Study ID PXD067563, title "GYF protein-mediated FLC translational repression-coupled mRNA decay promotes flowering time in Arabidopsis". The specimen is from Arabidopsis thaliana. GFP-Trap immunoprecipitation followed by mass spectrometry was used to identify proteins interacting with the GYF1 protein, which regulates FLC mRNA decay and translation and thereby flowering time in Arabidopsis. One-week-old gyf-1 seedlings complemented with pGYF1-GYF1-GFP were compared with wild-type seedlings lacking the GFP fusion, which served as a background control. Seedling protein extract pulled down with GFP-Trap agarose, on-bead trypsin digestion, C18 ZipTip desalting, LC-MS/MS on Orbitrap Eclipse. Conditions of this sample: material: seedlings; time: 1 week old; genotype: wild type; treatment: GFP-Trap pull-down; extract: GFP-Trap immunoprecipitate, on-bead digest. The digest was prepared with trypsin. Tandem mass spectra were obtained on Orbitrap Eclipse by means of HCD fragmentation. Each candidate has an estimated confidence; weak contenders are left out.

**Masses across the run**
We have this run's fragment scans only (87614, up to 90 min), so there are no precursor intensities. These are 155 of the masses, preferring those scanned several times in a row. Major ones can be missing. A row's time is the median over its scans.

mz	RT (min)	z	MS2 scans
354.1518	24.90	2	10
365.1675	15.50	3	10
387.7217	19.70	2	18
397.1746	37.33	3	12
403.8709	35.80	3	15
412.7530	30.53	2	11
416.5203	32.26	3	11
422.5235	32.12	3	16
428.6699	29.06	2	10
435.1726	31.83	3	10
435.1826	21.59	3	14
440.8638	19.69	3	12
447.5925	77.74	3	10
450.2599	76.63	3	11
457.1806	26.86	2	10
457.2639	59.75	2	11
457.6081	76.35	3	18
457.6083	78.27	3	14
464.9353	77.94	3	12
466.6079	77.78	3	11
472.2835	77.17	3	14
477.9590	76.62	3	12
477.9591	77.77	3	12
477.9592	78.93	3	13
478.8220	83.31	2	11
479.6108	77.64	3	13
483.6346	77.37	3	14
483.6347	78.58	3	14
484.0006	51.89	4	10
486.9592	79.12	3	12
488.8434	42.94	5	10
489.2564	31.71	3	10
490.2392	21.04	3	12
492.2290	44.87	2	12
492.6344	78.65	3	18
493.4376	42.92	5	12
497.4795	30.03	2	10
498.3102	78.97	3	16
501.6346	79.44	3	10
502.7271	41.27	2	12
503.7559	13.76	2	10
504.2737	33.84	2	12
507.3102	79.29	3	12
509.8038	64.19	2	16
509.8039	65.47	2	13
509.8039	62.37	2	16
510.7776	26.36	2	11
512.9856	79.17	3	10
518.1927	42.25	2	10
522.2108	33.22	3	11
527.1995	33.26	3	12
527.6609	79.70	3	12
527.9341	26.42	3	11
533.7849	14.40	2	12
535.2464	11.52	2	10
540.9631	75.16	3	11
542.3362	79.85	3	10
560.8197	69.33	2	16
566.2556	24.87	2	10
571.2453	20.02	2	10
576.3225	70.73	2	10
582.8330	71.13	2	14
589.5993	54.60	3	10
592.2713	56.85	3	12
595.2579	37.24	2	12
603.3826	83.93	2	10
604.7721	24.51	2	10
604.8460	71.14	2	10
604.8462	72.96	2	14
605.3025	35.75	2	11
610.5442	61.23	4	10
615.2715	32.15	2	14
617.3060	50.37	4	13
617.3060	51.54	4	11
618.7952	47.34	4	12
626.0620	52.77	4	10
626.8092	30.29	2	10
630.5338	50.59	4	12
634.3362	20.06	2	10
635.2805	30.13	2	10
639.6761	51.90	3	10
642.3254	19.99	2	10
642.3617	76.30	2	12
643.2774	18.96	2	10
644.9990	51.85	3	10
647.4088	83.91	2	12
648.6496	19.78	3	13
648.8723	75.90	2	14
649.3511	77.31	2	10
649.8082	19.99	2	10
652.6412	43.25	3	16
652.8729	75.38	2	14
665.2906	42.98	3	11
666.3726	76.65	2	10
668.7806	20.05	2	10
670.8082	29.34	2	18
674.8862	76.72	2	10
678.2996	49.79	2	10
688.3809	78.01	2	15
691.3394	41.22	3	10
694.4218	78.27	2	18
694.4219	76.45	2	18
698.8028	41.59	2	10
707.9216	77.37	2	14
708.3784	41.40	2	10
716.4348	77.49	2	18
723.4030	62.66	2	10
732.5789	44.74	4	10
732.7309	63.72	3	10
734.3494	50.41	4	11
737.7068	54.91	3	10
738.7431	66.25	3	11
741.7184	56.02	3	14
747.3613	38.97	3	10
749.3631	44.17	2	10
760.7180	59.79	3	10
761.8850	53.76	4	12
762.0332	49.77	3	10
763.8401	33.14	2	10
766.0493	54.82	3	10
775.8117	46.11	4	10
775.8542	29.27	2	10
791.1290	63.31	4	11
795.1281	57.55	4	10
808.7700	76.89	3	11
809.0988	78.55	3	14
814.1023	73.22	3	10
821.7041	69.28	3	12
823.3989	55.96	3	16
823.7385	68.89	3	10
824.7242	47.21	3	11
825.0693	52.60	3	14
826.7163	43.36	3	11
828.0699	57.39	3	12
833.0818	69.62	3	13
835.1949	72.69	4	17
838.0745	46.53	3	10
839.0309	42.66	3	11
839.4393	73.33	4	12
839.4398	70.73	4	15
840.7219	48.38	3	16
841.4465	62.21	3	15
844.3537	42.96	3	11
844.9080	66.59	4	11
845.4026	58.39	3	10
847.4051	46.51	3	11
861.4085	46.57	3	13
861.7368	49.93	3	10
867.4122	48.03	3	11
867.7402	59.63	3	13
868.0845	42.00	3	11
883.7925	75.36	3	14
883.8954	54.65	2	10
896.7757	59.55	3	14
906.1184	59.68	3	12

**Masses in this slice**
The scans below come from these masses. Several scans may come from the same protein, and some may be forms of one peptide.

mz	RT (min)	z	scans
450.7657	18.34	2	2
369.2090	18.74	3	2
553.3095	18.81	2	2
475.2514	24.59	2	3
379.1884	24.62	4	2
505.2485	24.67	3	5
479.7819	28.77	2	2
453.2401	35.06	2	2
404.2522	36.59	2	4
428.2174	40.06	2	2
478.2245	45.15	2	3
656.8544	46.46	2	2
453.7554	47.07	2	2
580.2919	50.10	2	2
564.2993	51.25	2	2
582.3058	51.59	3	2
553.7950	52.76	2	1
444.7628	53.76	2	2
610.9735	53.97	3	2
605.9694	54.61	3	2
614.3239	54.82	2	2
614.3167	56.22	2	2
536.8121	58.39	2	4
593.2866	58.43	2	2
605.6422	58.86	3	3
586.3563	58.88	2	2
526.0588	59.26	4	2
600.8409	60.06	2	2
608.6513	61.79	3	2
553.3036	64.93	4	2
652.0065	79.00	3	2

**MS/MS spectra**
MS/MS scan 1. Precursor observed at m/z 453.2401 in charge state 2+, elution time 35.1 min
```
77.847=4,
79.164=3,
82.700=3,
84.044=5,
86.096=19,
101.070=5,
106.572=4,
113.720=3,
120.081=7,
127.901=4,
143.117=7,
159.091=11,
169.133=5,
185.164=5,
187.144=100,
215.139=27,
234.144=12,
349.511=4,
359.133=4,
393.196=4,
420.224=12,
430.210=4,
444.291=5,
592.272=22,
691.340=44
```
Annotated peaks: imm(L/I) 86.096 | imm(W) 159.091 | a2 187.144 | b2 215.139 | y2 234.144 | GDW internal 359.133 | y3 420.224 | y5 592.272 | y6 691.340
Candidates:
* TLVGDWSK (confidence 98%)
From: Aspartokinase 2, chloroplastic (AK2, O23653)

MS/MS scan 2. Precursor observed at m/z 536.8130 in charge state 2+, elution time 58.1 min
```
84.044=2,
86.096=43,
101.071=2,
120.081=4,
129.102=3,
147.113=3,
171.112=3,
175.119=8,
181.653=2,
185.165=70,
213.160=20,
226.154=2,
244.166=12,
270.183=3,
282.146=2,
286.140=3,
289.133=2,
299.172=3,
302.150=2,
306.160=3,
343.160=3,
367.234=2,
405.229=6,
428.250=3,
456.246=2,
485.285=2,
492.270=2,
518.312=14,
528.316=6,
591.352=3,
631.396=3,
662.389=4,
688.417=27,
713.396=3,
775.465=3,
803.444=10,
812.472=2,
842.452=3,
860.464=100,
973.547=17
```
Annotated peaks: imm(L/I) 86.096 | LG internal 171.112 | y1 175.119 | a2 185.165 | b2 213.160 | b3 270.183 | LGD internal 286.140 | y2-NH3 289.133 | y2 306.160 | LGDG internal 343.160 | y3 405.229 | y4 518.312 | y5 631.396 | y6 688.417 | y7 803.444 | y8-H2O 842.452 | y8 860.464 | y9 973.547
Candidates:
* VLGDGLLVMR (confidence 99%)
From: Peptidyl-prolyl cis-trans isomerase CYP22 (CYP22, Q9ZVJ4)

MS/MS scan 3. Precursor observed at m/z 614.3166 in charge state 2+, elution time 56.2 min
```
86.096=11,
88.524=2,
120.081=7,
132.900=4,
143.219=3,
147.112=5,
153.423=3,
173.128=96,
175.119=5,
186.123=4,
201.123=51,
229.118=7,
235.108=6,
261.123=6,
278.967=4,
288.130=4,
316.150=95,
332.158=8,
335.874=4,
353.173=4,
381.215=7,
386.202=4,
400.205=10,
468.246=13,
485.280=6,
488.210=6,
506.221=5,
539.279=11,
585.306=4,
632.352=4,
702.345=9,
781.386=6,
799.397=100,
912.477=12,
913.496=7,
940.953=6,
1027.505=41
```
Annotated peaks: imm(L/I) 86.096 | imm(F) 120.081 | y1 147.112 | a2 173.128 | b2 201.123 | LD internal 229.118 | YA internal 235.108 | PY internal 261.123 | b3 316.150 | PYA internal 332.158 | y3 381.215 | y7++ 400.205 | y4 468.246 | PYASS internal 506.221 | y5 539.279 | y6 702.345 | y7-H2O 781.386 | y7 799.397 | y8 912.477 | y9 1027.505
Candidates:
* SLDLPYASSFK (confidence 99%)
From: 2-oxoadipate dioxygenase/decarboxylase (At1g27020, O04551)

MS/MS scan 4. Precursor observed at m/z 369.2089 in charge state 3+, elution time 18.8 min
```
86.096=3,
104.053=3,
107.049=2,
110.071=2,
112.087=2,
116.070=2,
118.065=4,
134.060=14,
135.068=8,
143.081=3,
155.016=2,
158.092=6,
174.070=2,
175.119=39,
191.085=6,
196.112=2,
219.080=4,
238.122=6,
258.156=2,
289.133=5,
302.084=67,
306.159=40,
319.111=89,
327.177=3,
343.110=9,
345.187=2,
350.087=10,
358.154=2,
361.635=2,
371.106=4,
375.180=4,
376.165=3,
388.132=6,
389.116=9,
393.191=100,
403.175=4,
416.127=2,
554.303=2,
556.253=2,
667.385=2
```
Annotated peaks: imm(L/I) 86.096 | imm(H) 110.071 | imm(R-NH3) 112.087 | y1-NH3 158.092 | y1 175.119 | y4 554.303 | y5 667.385
Candidates:
* LTSHLELHR (confidence 90%)
From: Small ribosomal subunit protein uS15c (rps15, P56805)

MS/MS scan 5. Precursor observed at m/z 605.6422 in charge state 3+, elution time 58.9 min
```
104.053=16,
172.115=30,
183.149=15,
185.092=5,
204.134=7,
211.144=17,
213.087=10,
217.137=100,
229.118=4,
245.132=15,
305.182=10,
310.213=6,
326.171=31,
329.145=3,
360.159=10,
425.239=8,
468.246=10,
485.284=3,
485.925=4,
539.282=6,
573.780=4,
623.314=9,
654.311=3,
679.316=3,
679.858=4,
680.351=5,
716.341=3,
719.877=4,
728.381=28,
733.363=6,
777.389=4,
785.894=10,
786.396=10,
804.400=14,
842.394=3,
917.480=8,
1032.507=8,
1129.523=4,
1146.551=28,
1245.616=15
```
Annotated peaks: imm(M) 104.053 | PL-CO internal 183.149 | DP-CO internal 185.092 | y2 204.134 | PL internal 211.144 | DP internal 213.087 | a2 217.137 | ID internal 229.118 | b2 245.132 | y3 305.182 | PLV internal 310.213 | IDP internal 326.171 | VND internal 329.145 | b3 360.159 | DPLV internal 425.239 | y4 468.246 | y13+++ 485.925 | PLVND internal 539.282 | y10++ 573.780 | y11++ 623.314 | y12++ 679.858 | y6-NH3 716.341 | y13-NH3++ 719.877 | y13++ 728.381 | y6 733.363 | y14-NH3++ 777.389 | y14++ 785.894 | y7-H2O 786.396 | y7 804.400 | y8 917.480 | y9 1032.507 | y10-NH3 1129.523 | y10 1146.551 | y11 1245.616
Candidates:
* MIDPLVNDLAQHYTGK (confidence 99%)
From: Thioredoxin M2, chloroplastic (TRXM2, Q9SEU8)

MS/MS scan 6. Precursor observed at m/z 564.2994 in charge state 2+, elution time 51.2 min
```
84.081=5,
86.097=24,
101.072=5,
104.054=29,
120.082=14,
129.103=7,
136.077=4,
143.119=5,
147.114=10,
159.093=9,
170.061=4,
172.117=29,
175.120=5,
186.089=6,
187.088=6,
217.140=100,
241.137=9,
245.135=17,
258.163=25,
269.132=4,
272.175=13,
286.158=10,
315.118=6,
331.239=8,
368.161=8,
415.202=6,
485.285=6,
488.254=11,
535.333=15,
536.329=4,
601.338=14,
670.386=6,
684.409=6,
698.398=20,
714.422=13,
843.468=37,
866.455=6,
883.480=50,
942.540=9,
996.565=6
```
Annotated peaks: imm(K-NH3) 84.081 | imm(L/I) 86.097 | imm(Q) 101.072 | imm(M) 104.054 | imm(F) 120.082 | y1-H2O 129.103 | imm(Y) 136.077 | y1 147.114 | GQ internal 186.089 | a2 217.140 | b2 245.135 | y3 331.239 | y5 535.333 | y6 698.398 | y8-NH3 866.455 | y8 883.480 | y9 996.565
Candidates:
* MLGQYGFLAK (confidence 99%)
From: Aspartokinase 2, chloroplastic (AK2, O23653) (or a close relative)
Looks chimeric with: WVEILSEPR [z=2] - y1 175.120 | y2 272.175 | b2 286.158 | b3 415.202 | y4 488.254 | y5 601.338 | y6 714.422 | y7 843.468 | y8 942.540

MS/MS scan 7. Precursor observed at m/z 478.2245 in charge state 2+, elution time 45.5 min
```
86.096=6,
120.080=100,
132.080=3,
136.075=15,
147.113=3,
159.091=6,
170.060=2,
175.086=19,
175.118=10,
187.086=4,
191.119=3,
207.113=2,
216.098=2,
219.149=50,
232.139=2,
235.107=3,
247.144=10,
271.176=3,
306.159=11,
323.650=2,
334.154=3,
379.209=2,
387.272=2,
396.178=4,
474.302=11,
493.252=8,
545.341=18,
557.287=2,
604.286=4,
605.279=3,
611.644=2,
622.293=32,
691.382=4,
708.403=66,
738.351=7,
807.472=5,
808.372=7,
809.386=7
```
Annotated peaks: imm(F) 120.080 | imm(W) 159.091 | y1 175.118 | y2 232.139 | a2 306.159 | b2 334.154 | y3 379.209 | y6-NH3++ 396.178 | y4 493.252 | y5-H2O 604.286 | y5 622.293 | y6 808.372
Candidates:
* FWENFGR (confidence 99%)
From: Heat shock protein 90-5, chloroplastic (HSP90-5, Q9SIF2)

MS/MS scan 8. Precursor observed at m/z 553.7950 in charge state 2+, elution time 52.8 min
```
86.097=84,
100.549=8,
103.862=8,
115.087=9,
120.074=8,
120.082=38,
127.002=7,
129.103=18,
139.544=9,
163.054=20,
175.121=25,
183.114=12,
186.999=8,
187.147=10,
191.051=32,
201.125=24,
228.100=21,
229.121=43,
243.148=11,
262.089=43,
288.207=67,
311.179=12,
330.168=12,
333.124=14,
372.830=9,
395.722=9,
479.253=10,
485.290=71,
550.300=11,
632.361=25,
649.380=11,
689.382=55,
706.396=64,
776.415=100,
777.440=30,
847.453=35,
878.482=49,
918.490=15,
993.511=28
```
Annotated peaks: imm(L/I) 86.097 | imm(F) 120.082 | y1 175.121 | a2 201.125 | b2 229.121 | y2 288.207 | b3 330.168 | y4 550.300 | y5 649.380 | y6 706.396 | y7 777.440 | y8 878.482 | y9 993.511
Candidates:
* IDTAGVFDIR (confidence 99%)
From: methylated diphthine methylhydrolase (AXX17_At5g62560, A0A178UQ91)

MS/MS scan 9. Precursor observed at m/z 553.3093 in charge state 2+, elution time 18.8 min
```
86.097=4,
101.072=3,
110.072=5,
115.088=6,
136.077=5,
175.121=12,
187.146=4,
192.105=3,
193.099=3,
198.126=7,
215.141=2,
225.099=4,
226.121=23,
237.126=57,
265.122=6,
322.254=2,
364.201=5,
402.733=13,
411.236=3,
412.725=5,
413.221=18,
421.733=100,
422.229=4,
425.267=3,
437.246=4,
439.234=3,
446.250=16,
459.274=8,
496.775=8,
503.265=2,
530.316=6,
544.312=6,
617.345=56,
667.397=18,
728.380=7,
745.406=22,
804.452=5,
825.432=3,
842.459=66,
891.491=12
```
Annotated peaks: imm(L/I) 86.097 | imm(H) 110.072 | y1 175.121 | a2 187.146 | b2 215.141 | y6++ 402.733 | y3 425.267 | y7-H2O++ 437.246 | b4 439.234 | y7++ 446.250 | y8++ 496.775 | precursor-H2O++ 544.312 | y5 667.397 | y6 804.452 | y7 891.491
Candidates:
* LTSHLELHR (confidence 99%)
From: Small ribosomal subunit protein uS15c (rps15, P56805)
Looks chimeric with: TYPQSAGNIR [z=2] - b2 265.122 | y4 459.274 | y6 617.345 | y7 745.406 | y8 842.459

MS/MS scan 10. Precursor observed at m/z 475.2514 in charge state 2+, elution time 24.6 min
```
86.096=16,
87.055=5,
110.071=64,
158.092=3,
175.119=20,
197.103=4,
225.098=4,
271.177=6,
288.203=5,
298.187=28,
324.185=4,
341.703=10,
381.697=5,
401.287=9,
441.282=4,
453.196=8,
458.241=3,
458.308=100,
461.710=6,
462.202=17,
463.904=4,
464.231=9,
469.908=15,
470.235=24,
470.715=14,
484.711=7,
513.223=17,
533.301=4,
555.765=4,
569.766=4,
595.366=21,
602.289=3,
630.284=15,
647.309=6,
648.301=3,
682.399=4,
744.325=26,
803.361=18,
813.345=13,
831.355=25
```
Annotated peaks: imm(L/I) 86.096 | y1-NH3 158.092 | y1 175.119 | y2-NH3 271.177 | y2 288.203 | y5 533.301
Candidates:
* TDSLTGSIR (confidence 90%)
From: Probable galactinol--sucrose galactosyltransferase 6 (RFS6, Q8RX87)

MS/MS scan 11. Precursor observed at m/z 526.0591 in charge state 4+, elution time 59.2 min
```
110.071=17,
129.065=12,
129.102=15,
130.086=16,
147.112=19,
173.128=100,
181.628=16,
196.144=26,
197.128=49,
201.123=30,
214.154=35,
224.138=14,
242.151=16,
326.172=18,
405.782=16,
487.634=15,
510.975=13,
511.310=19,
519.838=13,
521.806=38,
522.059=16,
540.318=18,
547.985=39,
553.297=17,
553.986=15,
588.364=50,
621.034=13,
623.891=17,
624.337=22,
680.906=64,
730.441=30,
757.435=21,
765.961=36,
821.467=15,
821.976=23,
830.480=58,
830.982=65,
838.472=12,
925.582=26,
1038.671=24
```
Annotated peaks: imm(H) 110.071 | y1-H2O 129.102 | y1-NH3 130.086 | y1 147.112 | TV-CO internal 173.128 | TV internal 201.123 | a2 214.154 | b2-H2O 224.138 | b2 242.151 | b3-NH3 326.172 | y7++ 405.782 | y14+++ 510.975 | y14+++ 13C 511.310 | y9++ 519.838 | precursor-NH3++++ 521.806 | precursor-NH3++++ 13C 522.059 | b5-H2O 553.297 | y15+++ 553.986 | y10++ 588.364 | y11++ 623.891 | b6-H2O 624.337 | y12++ 680.906 | y13++ 730.441 | y14++ 765.961 | y15-H2O++ 821.467 | y15-NH3++ 821.976 | y15++ 830.480 | y15++ 13C 830.982 | y8 925.582 | y9 1038.671
Candidates:
* QITVEAVNAHLDILRPAIK (confidence 99%)
From: NifU-like protein 1, chloroplastic (NIFU1, Q93W77)

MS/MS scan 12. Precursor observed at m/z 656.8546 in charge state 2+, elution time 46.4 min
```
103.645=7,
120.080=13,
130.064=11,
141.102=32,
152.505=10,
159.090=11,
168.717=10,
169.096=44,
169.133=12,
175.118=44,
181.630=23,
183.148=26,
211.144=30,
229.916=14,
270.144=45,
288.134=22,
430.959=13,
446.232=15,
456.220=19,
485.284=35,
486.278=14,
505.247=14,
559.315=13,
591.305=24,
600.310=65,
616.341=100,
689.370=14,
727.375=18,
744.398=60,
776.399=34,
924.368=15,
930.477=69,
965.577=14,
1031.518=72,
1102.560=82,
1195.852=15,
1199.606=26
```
Annotated peaks: PA-CO internal 141.102 | imm(W) 159.090 | PA internal 169.096 | y1 175.118 | a2 183.148 | b2 211.144 | PAT internal 270.144 | TW internal 288.134 | y4 446.232 | PATW internal 456.220 | y5 559.315 | y11-H2O++ 591.305 | y11++ 600.310 | y6 616.341 | y7-NH3 727.375 | y7 744.398 | y8 930.477 | y9 1031.518 | y10 1102.560 | y11 1199.606
Candidates:
* IPATWQGIEAAR (confidence 99%)
From: transaldolase (At1g12230, F4IC59)

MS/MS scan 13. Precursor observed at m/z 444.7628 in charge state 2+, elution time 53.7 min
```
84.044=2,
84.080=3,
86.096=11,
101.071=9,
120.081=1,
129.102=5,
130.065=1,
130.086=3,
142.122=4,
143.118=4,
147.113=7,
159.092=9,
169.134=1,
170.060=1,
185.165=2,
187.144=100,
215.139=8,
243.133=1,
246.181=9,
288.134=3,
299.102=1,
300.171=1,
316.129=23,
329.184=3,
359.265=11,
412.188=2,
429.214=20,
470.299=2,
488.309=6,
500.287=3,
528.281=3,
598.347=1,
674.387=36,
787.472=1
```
Annotated peaks: imm(E-H2O) 84.044 | imm(K-NH3) 84.080 | imm(L/I) 86.096 | y1-H2O 129.102 | y1-NH3 130.086 | y1 147.113 | imm(W) 159.092 | a2 187.144 | b2 215.139 | EL internal 243.133 | y2 246.181 | WE-CO internal 288.134 | IW internal 300.171 | WE internal 316.129 | y5-NH3++ 329.184 | y3 359.265 | IWE internal 429.214 | y4-H2O 470.299 | y4 488.309 | WELV internal 528.281 | y5 674.387 | y6 787.472
Candidates:
* TIWELVK (confidence 99%)
From: 2-oxoadipate dioxygenase/decarboxylase (At1g27020, O04551)

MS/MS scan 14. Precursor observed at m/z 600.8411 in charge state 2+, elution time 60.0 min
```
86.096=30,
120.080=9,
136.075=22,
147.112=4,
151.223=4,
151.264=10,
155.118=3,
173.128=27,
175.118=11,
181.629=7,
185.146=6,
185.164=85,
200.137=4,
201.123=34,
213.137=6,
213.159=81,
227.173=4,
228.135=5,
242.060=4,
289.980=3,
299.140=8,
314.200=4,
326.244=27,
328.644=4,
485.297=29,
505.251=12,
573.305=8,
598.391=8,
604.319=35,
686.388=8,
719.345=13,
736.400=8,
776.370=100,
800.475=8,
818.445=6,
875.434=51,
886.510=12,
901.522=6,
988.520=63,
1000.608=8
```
Annotated peaks: imm(L/I) 86.096 | y1 175.118 | a2 185.164 | b2 213.159 | b3 326.244 | y4 505.251 | y5 604.319 | y6 719.345 | y7 776.370 | y8 875.434 | y9 988.520
Candidates:
* LVLVGDVGSWR (confidence 99%)
From: Elongator complex protein 2 (ELP2, F4I1S7)

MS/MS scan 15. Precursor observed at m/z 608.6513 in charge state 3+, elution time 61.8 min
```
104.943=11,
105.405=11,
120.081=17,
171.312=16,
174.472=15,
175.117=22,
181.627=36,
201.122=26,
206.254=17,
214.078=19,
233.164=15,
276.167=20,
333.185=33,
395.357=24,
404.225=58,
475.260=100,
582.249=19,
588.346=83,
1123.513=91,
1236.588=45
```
Annotated peaks: imm(F) 120.081 | y1 175.117 | a2 201.122 | y2 276.167 | y3 333.185 | y4 404.225 | y5 475.260 | y6 588.346 | b10 1123.513 | b11 1236.588
Candidates:
* DLVNHPNFDAIIAAGTR (confidence 90%)
From: TSA1-like protein (NAI2, Q9LSB4)

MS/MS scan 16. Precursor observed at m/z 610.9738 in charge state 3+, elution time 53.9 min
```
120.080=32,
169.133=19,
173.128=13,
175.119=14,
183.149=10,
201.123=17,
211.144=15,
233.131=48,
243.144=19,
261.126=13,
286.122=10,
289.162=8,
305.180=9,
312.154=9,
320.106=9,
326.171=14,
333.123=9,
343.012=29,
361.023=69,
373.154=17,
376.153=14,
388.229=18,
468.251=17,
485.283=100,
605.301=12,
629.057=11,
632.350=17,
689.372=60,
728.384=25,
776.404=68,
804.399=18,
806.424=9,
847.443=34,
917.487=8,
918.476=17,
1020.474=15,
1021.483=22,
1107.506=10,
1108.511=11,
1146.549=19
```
Against scan 5, the neutral mass is about 15.99 Da heavier. Recurring here: that scan's y3, y4, y7, y8, y10 and y13++. Shifted by that mass: that scan's b2 to 261.126, b3 to 376.153.
Annotated peaks: a2 233.131 | b2 261.126 | y3 305.180 | b3-CH4SO 312.154 | IDP internal 326.171 | b3 376.153 | y4 468.251 | y5 605.301 | y13++ 728.384 | y7 804.399 | y8 917.487 | y10 1146.549
Candidates:
* M[+15.9949]IDPLVNDLAQHYTGK (confidence 99%)
From: Thioredoxin M2, chloroplastic (TRXM2, Q9SEU8)

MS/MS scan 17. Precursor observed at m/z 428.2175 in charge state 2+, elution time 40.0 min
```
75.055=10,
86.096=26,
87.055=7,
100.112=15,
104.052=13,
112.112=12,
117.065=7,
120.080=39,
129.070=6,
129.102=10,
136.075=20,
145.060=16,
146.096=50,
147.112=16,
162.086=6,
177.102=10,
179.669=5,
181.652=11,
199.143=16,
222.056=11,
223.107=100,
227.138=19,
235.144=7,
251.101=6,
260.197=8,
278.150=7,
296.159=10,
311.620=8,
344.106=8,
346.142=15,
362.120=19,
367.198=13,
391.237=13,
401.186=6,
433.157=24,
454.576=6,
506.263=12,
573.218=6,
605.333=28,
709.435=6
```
Annotated peaks: imm(L/I) 86.096 | imm(M) 104.052 | y1-H2O 129.102 | imm(Y) 136.075 | y1 147.112 | a2 223.107 | b2 251.101 | y2 260.197 | VDM internal 346.142 | y3 391.237 | y4 506.263 | y5 605.333
Candidates:
* SYVDMLK (confidence 99%)
From: N-terminal acetyltransferase A complex auxiliary subunit NAA15 (NAA15, Q8VZM1)

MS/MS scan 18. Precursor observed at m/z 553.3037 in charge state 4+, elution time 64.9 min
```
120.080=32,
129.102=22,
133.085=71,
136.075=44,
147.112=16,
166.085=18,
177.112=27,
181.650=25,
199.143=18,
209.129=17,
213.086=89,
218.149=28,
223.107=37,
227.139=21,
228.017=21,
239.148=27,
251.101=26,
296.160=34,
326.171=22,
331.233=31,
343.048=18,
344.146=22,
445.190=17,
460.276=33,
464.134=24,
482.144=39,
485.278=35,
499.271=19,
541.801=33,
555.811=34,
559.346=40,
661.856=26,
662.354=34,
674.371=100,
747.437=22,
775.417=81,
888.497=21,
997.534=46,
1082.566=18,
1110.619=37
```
Annotated peaks: imm(F) 120.080 | b2++ 129.102 | imm(Y) 136.075 | y1 147.112 | PD internal 213.086 | y2 218.149 | SY-CO internal 223.107 | SY internal 251.101 | LPD internal 326.171 | y3 331.233 | DVE internal 344.146 | DLTD internal 445.190 | y4 460.276 | b8++ 499.271 | b9++ 555.811 | y5 559.346 | b11++ 661.856 | b11++ 13C 662.354 | y6 674.371 | b6 747.437 | y7 775.417 | y8 888.497 | b8 997.534 | y10-H2O 1082.566 | b9 1110.619
Candidates:
* KKFETLSYLPDLTDVELAK (confidence 99%)
From: Ribulose bisphosphate carboxylase small subunit 1B, chloroplastic (RBCS-1B, P10796)

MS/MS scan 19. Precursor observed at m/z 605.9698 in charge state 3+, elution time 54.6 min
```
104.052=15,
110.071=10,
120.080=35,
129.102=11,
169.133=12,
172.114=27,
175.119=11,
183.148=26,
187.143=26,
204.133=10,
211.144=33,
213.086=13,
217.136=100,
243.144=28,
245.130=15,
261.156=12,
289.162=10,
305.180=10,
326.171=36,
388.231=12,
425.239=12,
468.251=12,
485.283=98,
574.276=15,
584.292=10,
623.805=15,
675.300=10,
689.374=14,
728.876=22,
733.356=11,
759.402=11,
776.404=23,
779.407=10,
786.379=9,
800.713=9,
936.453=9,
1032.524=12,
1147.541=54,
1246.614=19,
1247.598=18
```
Compared with scan 5, this peptide measures about 0.98 Da heavier. Shared peaks include scan 5's b2, y2, y3, y4, y6 and y9. Shifted by that mass, divided by the ion's charge: that scan's y10 to 1147.541, y10++ to 574.276, y11 to 1246.614, y11++ to 623.805, y13++ to 728.876.
Annotated peaks: imm(M) 104.052 | imm(H) 110.071 | y1-H2O 129.102 | y2 204.133 | a2 217.136 | b2 245.130 | y3 305.180 | IDP internal 326.171 | DPLV internal 425.239 | y4 468.251 | y10++ 574.276 | y11++ 623.805 | y13++ 728.876 | y6 733.356 | y14++ 786.379 | y9 1032.524 | y10 1147.541 | y11 1246.614
Candidates:
* MIDPLVN[+0.9840]DLAQHYTGK (confidence 98%)
From: Thioredoxin M2, chloroplastic (TRXM2, Q9SEU8)

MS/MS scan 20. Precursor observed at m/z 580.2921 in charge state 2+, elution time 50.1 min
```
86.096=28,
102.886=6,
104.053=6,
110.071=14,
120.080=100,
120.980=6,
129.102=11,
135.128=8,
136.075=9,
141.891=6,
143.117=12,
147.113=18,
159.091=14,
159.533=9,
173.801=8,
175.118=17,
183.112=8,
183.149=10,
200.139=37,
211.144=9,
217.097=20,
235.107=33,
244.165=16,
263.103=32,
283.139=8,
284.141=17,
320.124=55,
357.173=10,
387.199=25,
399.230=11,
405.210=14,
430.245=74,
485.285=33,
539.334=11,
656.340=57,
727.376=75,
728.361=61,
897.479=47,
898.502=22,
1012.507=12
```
Annotated peaks: imm(L/I) 86.096 | imm(F) 120.080 | y1-H2O 129.102 | y1 147.113 | imm(W) 159.091 | a2 235.107 | b2 263.103 | PW internal 284.141 | b3 320.124 | y3 430.245 | y5 656.340 | y6 727.376 | y8 897.479 | y9 1012.507
Candidates:
* FDGIAPEPWK (confidence 99%)
From: Thiosulfate/3-mercaptopyruvate sulfurtransferase 2 (STR2, Q24JL3)

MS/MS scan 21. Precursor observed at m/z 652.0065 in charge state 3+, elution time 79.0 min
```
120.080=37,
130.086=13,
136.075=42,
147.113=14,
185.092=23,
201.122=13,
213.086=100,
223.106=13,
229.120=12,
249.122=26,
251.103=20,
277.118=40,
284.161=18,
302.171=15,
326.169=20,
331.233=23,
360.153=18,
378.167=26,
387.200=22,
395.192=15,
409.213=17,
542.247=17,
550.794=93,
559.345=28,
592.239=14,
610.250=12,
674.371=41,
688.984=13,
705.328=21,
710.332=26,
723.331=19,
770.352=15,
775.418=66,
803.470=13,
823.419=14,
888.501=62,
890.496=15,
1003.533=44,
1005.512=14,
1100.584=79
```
Against scan 18, this peptide measures about 256.19 Da lighter. Recurring here: scan 18's y1, y3, y5, y6, y7 and y8.
Annotated peaks: imm(F) 120.080 | y1-NH3 130.086 | imm(Y) 136.075 | y1 147.113 | PD-CO internal 185.092 | y2-NH3 201.122 | PD internal 213.086 | SY-CO internal 223.106 | DL internal 229.120 | a2 249.122 | SY internal 251.103 | b2 277.118 | TLS-H2O internal 284.161 | TLS internal 302.171 | LPD internal 326.169 | y3 331.233 | b3-H2O 360.153 | b3 378.167 | PDLTD internal 542.247 | y10++ 550.794 | y5 559.345 | y6 674.371 | b6-H2O 723.331 | y7 775.418 | y8 888.501 | y9 1003.533 | y10 1100.584
Candidates:
* FETLSYLPDLTDVELAK (confidence 99%)
From: Ribulose bisphosphate carboxylase small subunit 1B, chloroplastic (RBCS-1B, P10796)

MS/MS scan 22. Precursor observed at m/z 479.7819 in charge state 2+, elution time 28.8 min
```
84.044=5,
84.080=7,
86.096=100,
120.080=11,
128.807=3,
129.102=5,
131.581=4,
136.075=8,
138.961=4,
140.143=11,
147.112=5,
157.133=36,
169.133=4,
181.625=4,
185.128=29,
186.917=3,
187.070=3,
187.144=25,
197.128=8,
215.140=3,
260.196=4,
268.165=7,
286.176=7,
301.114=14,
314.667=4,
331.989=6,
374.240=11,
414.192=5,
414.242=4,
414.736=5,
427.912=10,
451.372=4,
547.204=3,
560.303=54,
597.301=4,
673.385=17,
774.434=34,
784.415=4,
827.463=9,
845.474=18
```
Annotated peaks: imm(E-H2O) 84.044 | imm(K-NH3) 84.080 | imm(L/I) 86.096 | y1-H2O 129.102 | y1 147.112 | a2 157.133 | b2 185.128 | GE internal 187.070 | TI-CO internal 187.144 | TI-H2O internal 197.128 | TI internal 215.140 | y2 260.196 | b3-H2O 268.165 | b3 286.176 | GEN internal 301.114 | y3 374.240 | y5 560.303 | y6 673.385 | y7 774.434 | y8-H2O 827.463 | y8 845.474
Candidates:
* IATIGENIK (confidence 99%)
From: Polyprotein of EF-Ts, chloroplastic (PETs, Q9SZD6)

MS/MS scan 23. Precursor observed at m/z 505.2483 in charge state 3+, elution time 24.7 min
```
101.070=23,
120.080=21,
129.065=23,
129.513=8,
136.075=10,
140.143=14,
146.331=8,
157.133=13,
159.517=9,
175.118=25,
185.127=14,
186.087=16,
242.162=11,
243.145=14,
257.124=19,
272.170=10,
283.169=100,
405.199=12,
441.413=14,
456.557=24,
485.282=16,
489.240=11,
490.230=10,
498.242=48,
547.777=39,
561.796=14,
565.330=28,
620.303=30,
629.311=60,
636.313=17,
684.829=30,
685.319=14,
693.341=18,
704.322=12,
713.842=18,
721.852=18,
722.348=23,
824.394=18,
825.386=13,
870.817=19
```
Annotated peaks: a2 101.070 | b2 129.065 | imm(Y) 136.075 | y1 175.118 | GQ internal 186.087 | b3 257.124 | y2 272.170 | y4++ 283.169 | y6++ 405.199 | y7-H2O++ 489.240 | y7++ 498.242 | y8++ 547.777 | y4 565.330 | y9-H2O++ 620.303 | y9++ 629.311 | y10-NH3++ 684.829 | y10++ 693.341 | y11++ 721.852 | y11++ 13C 722.348
Candidates:
* AGQYVWEDHRPR (confidence 99%)
From: Metacaspase-1 (AMC1, Q7XJE6)

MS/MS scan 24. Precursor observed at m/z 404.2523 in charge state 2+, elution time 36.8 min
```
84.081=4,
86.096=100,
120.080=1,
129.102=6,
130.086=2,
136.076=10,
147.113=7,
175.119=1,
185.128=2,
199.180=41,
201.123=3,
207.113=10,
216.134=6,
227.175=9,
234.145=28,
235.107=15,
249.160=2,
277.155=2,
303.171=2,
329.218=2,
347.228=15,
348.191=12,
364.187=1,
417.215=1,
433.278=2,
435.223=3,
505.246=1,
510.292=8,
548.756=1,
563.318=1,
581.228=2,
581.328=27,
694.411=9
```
Annotated peaks: imm(K-NH3) 84.081 | imm(L/I) 86.096 | y1-H2O 129.102 | y1-NH3 130.086 | imm(Y) 136.076 | y1 147.113 | LA internal 185.128 | a2 199.180 | LS internal 201.123 | AY-CO internal 207.113 | y2-H2O 216.134 | b2 227.175 | y2 234.145 | AY internal 235.107 | YL-CO internal 249.160 | YL internal 277.155 | y3-H2O 329.218 | y3 347.228 | LAY internal 348.191 | YLS internal 364.187 | AYLS internal 435.223 | y4 510.292 | y5-H2O 563.318 | y5 581.328 | y6 694.411
Candidates:
* LLAYLSK (confidence 99%)
From: Small ribosomal subunit protein uS15c (rps15, P56805)

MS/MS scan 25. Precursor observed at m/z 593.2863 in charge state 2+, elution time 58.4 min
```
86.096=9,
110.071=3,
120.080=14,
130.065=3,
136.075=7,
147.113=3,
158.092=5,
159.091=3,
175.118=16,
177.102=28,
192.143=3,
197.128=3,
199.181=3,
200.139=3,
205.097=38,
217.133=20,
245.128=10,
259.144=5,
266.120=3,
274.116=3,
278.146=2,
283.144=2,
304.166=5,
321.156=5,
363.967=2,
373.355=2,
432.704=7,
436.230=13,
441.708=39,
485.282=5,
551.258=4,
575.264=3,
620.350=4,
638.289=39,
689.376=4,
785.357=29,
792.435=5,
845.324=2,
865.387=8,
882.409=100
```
Annotated peaks: imm(F) 120.080 | y1-NH3 158.092 | y1 175.118 | a2 177.102 | VP internal 197.128 | b2 205.097 | PF-CO internal 217.133 | PF internal 245.128 | b3 304.166 | y7-H2O++ 432.704 | y3 436.230 | y7++ 441.708 | y4 551.258 | y5 638.289 | y6 785.357 | y7-NH3 865.387 | y7 882.409
Candidates:
* GFVPFSDNFR (confidence 99%)
From: EP1-like glycoprotein 3 (At1g78850, Q9ZVA4) (or a close relative)

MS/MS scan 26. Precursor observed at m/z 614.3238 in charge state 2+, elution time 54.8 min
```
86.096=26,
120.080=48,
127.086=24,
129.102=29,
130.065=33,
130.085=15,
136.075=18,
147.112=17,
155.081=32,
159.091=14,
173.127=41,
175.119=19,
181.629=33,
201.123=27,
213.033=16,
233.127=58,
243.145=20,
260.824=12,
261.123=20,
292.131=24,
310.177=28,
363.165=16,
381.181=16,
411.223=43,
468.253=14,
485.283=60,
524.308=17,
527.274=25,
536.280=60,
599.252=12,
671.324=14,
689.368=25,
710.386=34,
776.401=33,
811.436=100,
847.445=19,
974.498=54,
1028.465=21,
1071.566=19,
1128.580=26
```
Annotated peaks: imm(L/I) 86.096 | GP-CO internal 127.086 | a2 129.102 | y1-NH3 130.085 | imm(Y) 136.075 | y1 147.112 | GP internal 155.081 | imm(W) 159.091 | PY-CO internal 233.127 | PY internal 261.123 | y2 310.177 | y3 411.223 | y4 524.308 | y8-H2O++ 527.274 | y8++ 536.280 | y5 710.386 | y6 811.436 | y7 974.498 | y9 1128.580
Candidates:
* VGPYTWITYK (confidence 99%)
From: Long chain acyl-CoA synthetase 2 (LACS2, Q9XIA9)

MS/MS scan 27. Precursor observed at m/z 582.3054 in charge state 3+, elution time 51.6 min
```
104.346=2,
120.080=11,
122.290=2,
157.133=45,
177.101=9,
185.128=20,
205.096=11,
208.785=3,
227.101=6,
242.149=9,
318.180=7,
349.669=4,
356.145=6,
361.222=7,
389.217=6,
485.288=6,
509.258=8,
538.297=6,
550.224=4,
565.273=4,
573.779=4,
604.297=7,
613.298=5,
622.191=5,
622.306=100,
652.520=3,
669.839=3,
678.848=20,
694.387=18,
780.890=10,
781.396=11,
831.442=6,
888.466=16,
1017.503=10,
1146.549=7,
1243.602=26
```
Annotated peaks: imm(F) 120.080 | a2 157.133 | GF-CO internal 177.101 | b2 185.128 | GF internal 205.096 | PE internal 227.101 | b3 242.149 | LGF internal 318.180 | PEE internal 356.145 | a4 361.222 | b4 389.217 | y9++ 509.258 | y4 538.297 | PEEGH internal 550.224 | y10++ 573.779 | y11-H2O++ 613.298 | y11++ 622.306 | y12-H2O++ 669.839 | y12++ 678.848 | y6 694.387 | y14++ 780.890 | y14++ 13C 781.396 | y7 831.442 | y8 888.466 | y9 1017.503 | y10 1146.549 | y11 1243.602
Candidates:
* ALGFLPEEGHGVYVTR (confidence 99%)
From: Protease Do-like 7 (DEGP7, Q8RY22)

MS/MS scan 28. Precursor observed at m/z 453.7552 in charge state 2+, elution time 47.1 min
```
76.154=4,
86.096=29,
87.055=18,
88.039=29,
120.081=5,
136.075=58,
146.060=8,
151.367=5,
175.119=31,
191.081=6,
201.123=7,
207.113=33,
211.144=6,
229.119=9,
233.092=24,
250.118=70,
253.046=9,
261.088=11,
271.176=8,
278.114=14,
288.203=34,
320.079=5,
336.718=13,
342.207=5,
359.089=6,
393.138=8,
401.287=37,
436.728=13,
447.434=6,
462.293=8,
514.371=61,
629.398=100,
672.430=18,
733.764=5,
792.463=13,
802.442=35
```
Annotated peaks: imm(L/I) 86.096 | a1 87.055 | imm(D) 88.039 | imm(Y) 136.075 | y1 175.119 | DL-CO internal 201.123 | DL internal 229.119 | a2 250.118 | b2-NH3 261.088 | y2-NH3 271.176 | b2 278.114 | y2 288.203 | b3 393.138 | y3 401.287 | y4 514.371 | y5 629.398 | y6 792.463
Candidates:
* NYDLLLR (confidence 99%)
From: Arogenate dehydratase 3, chloroplastic (ADT3, Q9ZUY3) (or a close relative)

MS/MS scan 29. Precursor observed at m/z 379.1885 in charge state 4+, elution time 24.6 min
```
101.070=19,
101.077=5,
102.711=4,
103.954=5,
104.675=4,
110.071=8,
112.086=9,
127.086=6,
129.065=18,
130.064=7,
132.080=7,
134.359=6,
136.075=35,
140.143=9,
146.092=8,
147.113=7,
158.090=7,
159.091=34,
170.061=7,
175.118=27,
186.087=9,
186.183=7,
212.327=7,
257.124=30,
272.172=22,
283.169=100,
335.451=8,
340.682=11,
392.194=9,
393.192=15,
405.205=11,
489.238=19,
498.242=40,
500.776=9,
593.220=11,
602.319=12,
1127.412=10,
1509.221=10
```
Same neutral mass as scan 23, at another charge and at about the same time. Shared peaks include scan 23's b2, b3, y1, y2, y4++, y6++ and y7++.
Annotated peaks: a2 101.070 | imm(H) 110.071 | imm(R-NH3) 112.086 | b2 129.065 | imm(Y) 136.075 | y1-NH3 158.090 | imm(W) 159.091 | y1 175.118 | GQ internal 186.087 | b3 257.124 | y2 272.172 | y4++ 283.169 | y5++ 340.682 | y6++ 405.205 | y7-H2O++ 489.238 | y7++ 498.242
Candidates:
* AGQYVWEDHRPR (confidence 99%)
From: Metacaspase-1 (AMC1, Q7XJE6)

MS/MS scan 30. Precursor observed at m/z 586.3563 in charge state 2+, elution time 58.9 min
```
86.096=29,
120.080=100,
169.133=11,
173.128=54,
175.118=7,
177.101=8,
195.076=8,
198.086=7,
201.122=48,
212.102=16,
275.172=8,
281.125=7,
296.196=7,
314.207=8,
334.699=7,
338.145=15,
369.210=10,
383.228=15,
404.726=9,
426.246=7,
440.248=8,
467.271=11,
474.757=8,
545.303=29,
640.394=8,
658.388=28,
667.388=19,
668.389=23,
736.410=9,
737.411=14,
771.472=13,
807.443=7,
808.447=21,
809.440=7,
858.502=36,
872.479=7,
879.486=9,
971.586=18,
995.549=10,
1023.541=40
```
Annotated peaks: imm(L/I) 86.096 | a2 173.128 | b2 201.122 | y2 275.172 | b3-H2O 296.196 | b3 314.207 | b4-H2O 383.228 | y5 545.303 | y6 658.388 | y7 771.472 | y8 858.502 | y9 971.586
Candidates:
* SIISLIGNVQK (confidence 99%)
From: Aspartokinase 2, chloroplastic (AK2, O23653)

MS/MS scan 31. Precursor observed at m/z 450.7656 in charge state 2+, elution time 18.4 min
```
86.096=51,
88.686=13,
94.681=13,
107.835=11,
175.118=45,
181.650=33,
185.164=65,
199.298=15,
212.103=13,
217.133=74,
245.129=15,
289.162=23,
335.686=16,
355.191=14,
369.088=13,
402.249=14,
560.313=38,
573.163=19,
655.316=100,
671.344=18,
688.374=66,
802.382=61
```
Annotated peaks: imm(L/I) 86.096 | y1 175.118 | a2 185.164 | y2 289.162 | y6-H2O++ 335.686 | y3 402.249 | y5 560.313 | y6-NH3 671.344 | y6 688.374
Candidates:
* LVQSALNR (confidence 90%)
From: ABC transporter B family member 28 (ABCB28, Q8LPQ6)

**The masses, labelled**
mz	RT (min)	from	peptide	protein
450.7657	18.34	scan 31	LVQSALNR	ABCB28
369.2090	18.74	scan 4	LTSHLELHR	rps15
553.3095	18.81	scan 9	LTSHLELHR	rps15
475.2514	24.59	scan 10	TDSLTGSIR	RFS6
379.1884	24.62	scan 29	AGQYVWEDHRPR	AMC1
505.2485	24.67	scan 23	AGQYVWEDHRPR	AMC1
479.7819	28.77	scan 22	IATIGENIK	PETs
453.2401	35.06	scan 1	TLVGDWSK	AK2
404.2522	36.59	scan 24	LLAYLSK	rps15
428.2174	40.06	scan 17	SYVDMLK	NAA15
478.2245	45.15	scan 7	FWENFGR	HSP90-5
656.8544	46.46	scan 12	IPATWQGIEAAR	transaldolase (F4IC59)
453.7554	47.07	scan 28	NYDLLLR	ADT3 (or a close relative)
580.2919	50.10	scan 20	FDGIAPEPWK	STR2
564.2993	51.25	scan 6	MLGQYGFLAK	AK2 (or a close relative)
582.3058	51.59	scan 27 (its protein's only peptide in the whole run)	ALGFLPEEGHGVYVTR	DEGP7 (rests on one peptide)
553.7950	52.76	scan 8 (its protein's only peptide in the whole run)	IDTAGVFDIR	methylated diphthine methylhydrolase (A0A178UQ91) (rests on one peptide)
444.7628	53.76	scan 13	TIWELVK	2-oxoadipate dioxygenase/decarboxylase (O04551)
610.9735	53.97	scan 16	M[+15.9949]IDPLVNDLAQHYTGK	TRXM2
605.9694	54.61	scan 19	MIDPLVN[+0.9840]DLAQHYTGK	TRXM2
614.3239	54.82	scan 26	VGPYTWITYK	LACS2
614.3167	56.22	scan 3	SLDLPYASSFK	2-oxoadipate dioxygenase/decarboxylase (O04551)
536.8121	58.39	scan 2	VLGDGLLVMR	CYP22
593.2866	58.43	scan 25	GFVPFSDNFR	At1g78850 (or a close relative)
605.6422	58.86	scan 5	MIDPLVNDLAQHYTGK	TRXM2
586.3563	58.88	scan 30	SIISLIGNVQK	AK2
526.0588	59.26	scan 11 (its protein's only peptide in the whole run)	QITVEAVNAHLDILRPAIK	NIFU1 (rests on one peptide)
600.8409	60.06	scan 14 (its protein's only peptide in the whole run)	LVLVGDVGSWR	ELP2 (rests on one peptide)
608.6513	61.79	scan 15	DLVNHPNFDAIIAAGTR	NAI2
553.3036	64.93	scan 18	KKFETLSYLPDLTDVELAK	RBCS-1B
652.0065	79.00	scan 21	FETLSYLPDLTDVELAK	RBCS-1B

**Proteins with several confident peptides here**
- Scans 1, 6 and 30: 3 peptides of Aspartokinase 2, chloroplastic (AK2, O23653). These scans cover residues 253-260, 406-415 and 478-488 of its 544 residues. 1 of the peptides could also come from a close relative.
- Scans 3 and 13: 2 peptides of 2-oxoadipate dioxygenase/decarboxylase (At1g27020, O04551). These scans cover residues 3-13 and 40-46 of its 308 residues.
- Scans 4, 9 and 24: 2 peptides of Small ribosomal subunit protein uS15c (rps15, P56805). These scans cover residues 34-42 and 61-67 of its 88 residues.
- Scans 18 and 21: 2 peptides of Ribulose bisphosphate carboxylase small subunit 1B, chloroplastic (RBCS-1B, P10796). These scans cover residues 65-83 of its 181 residues.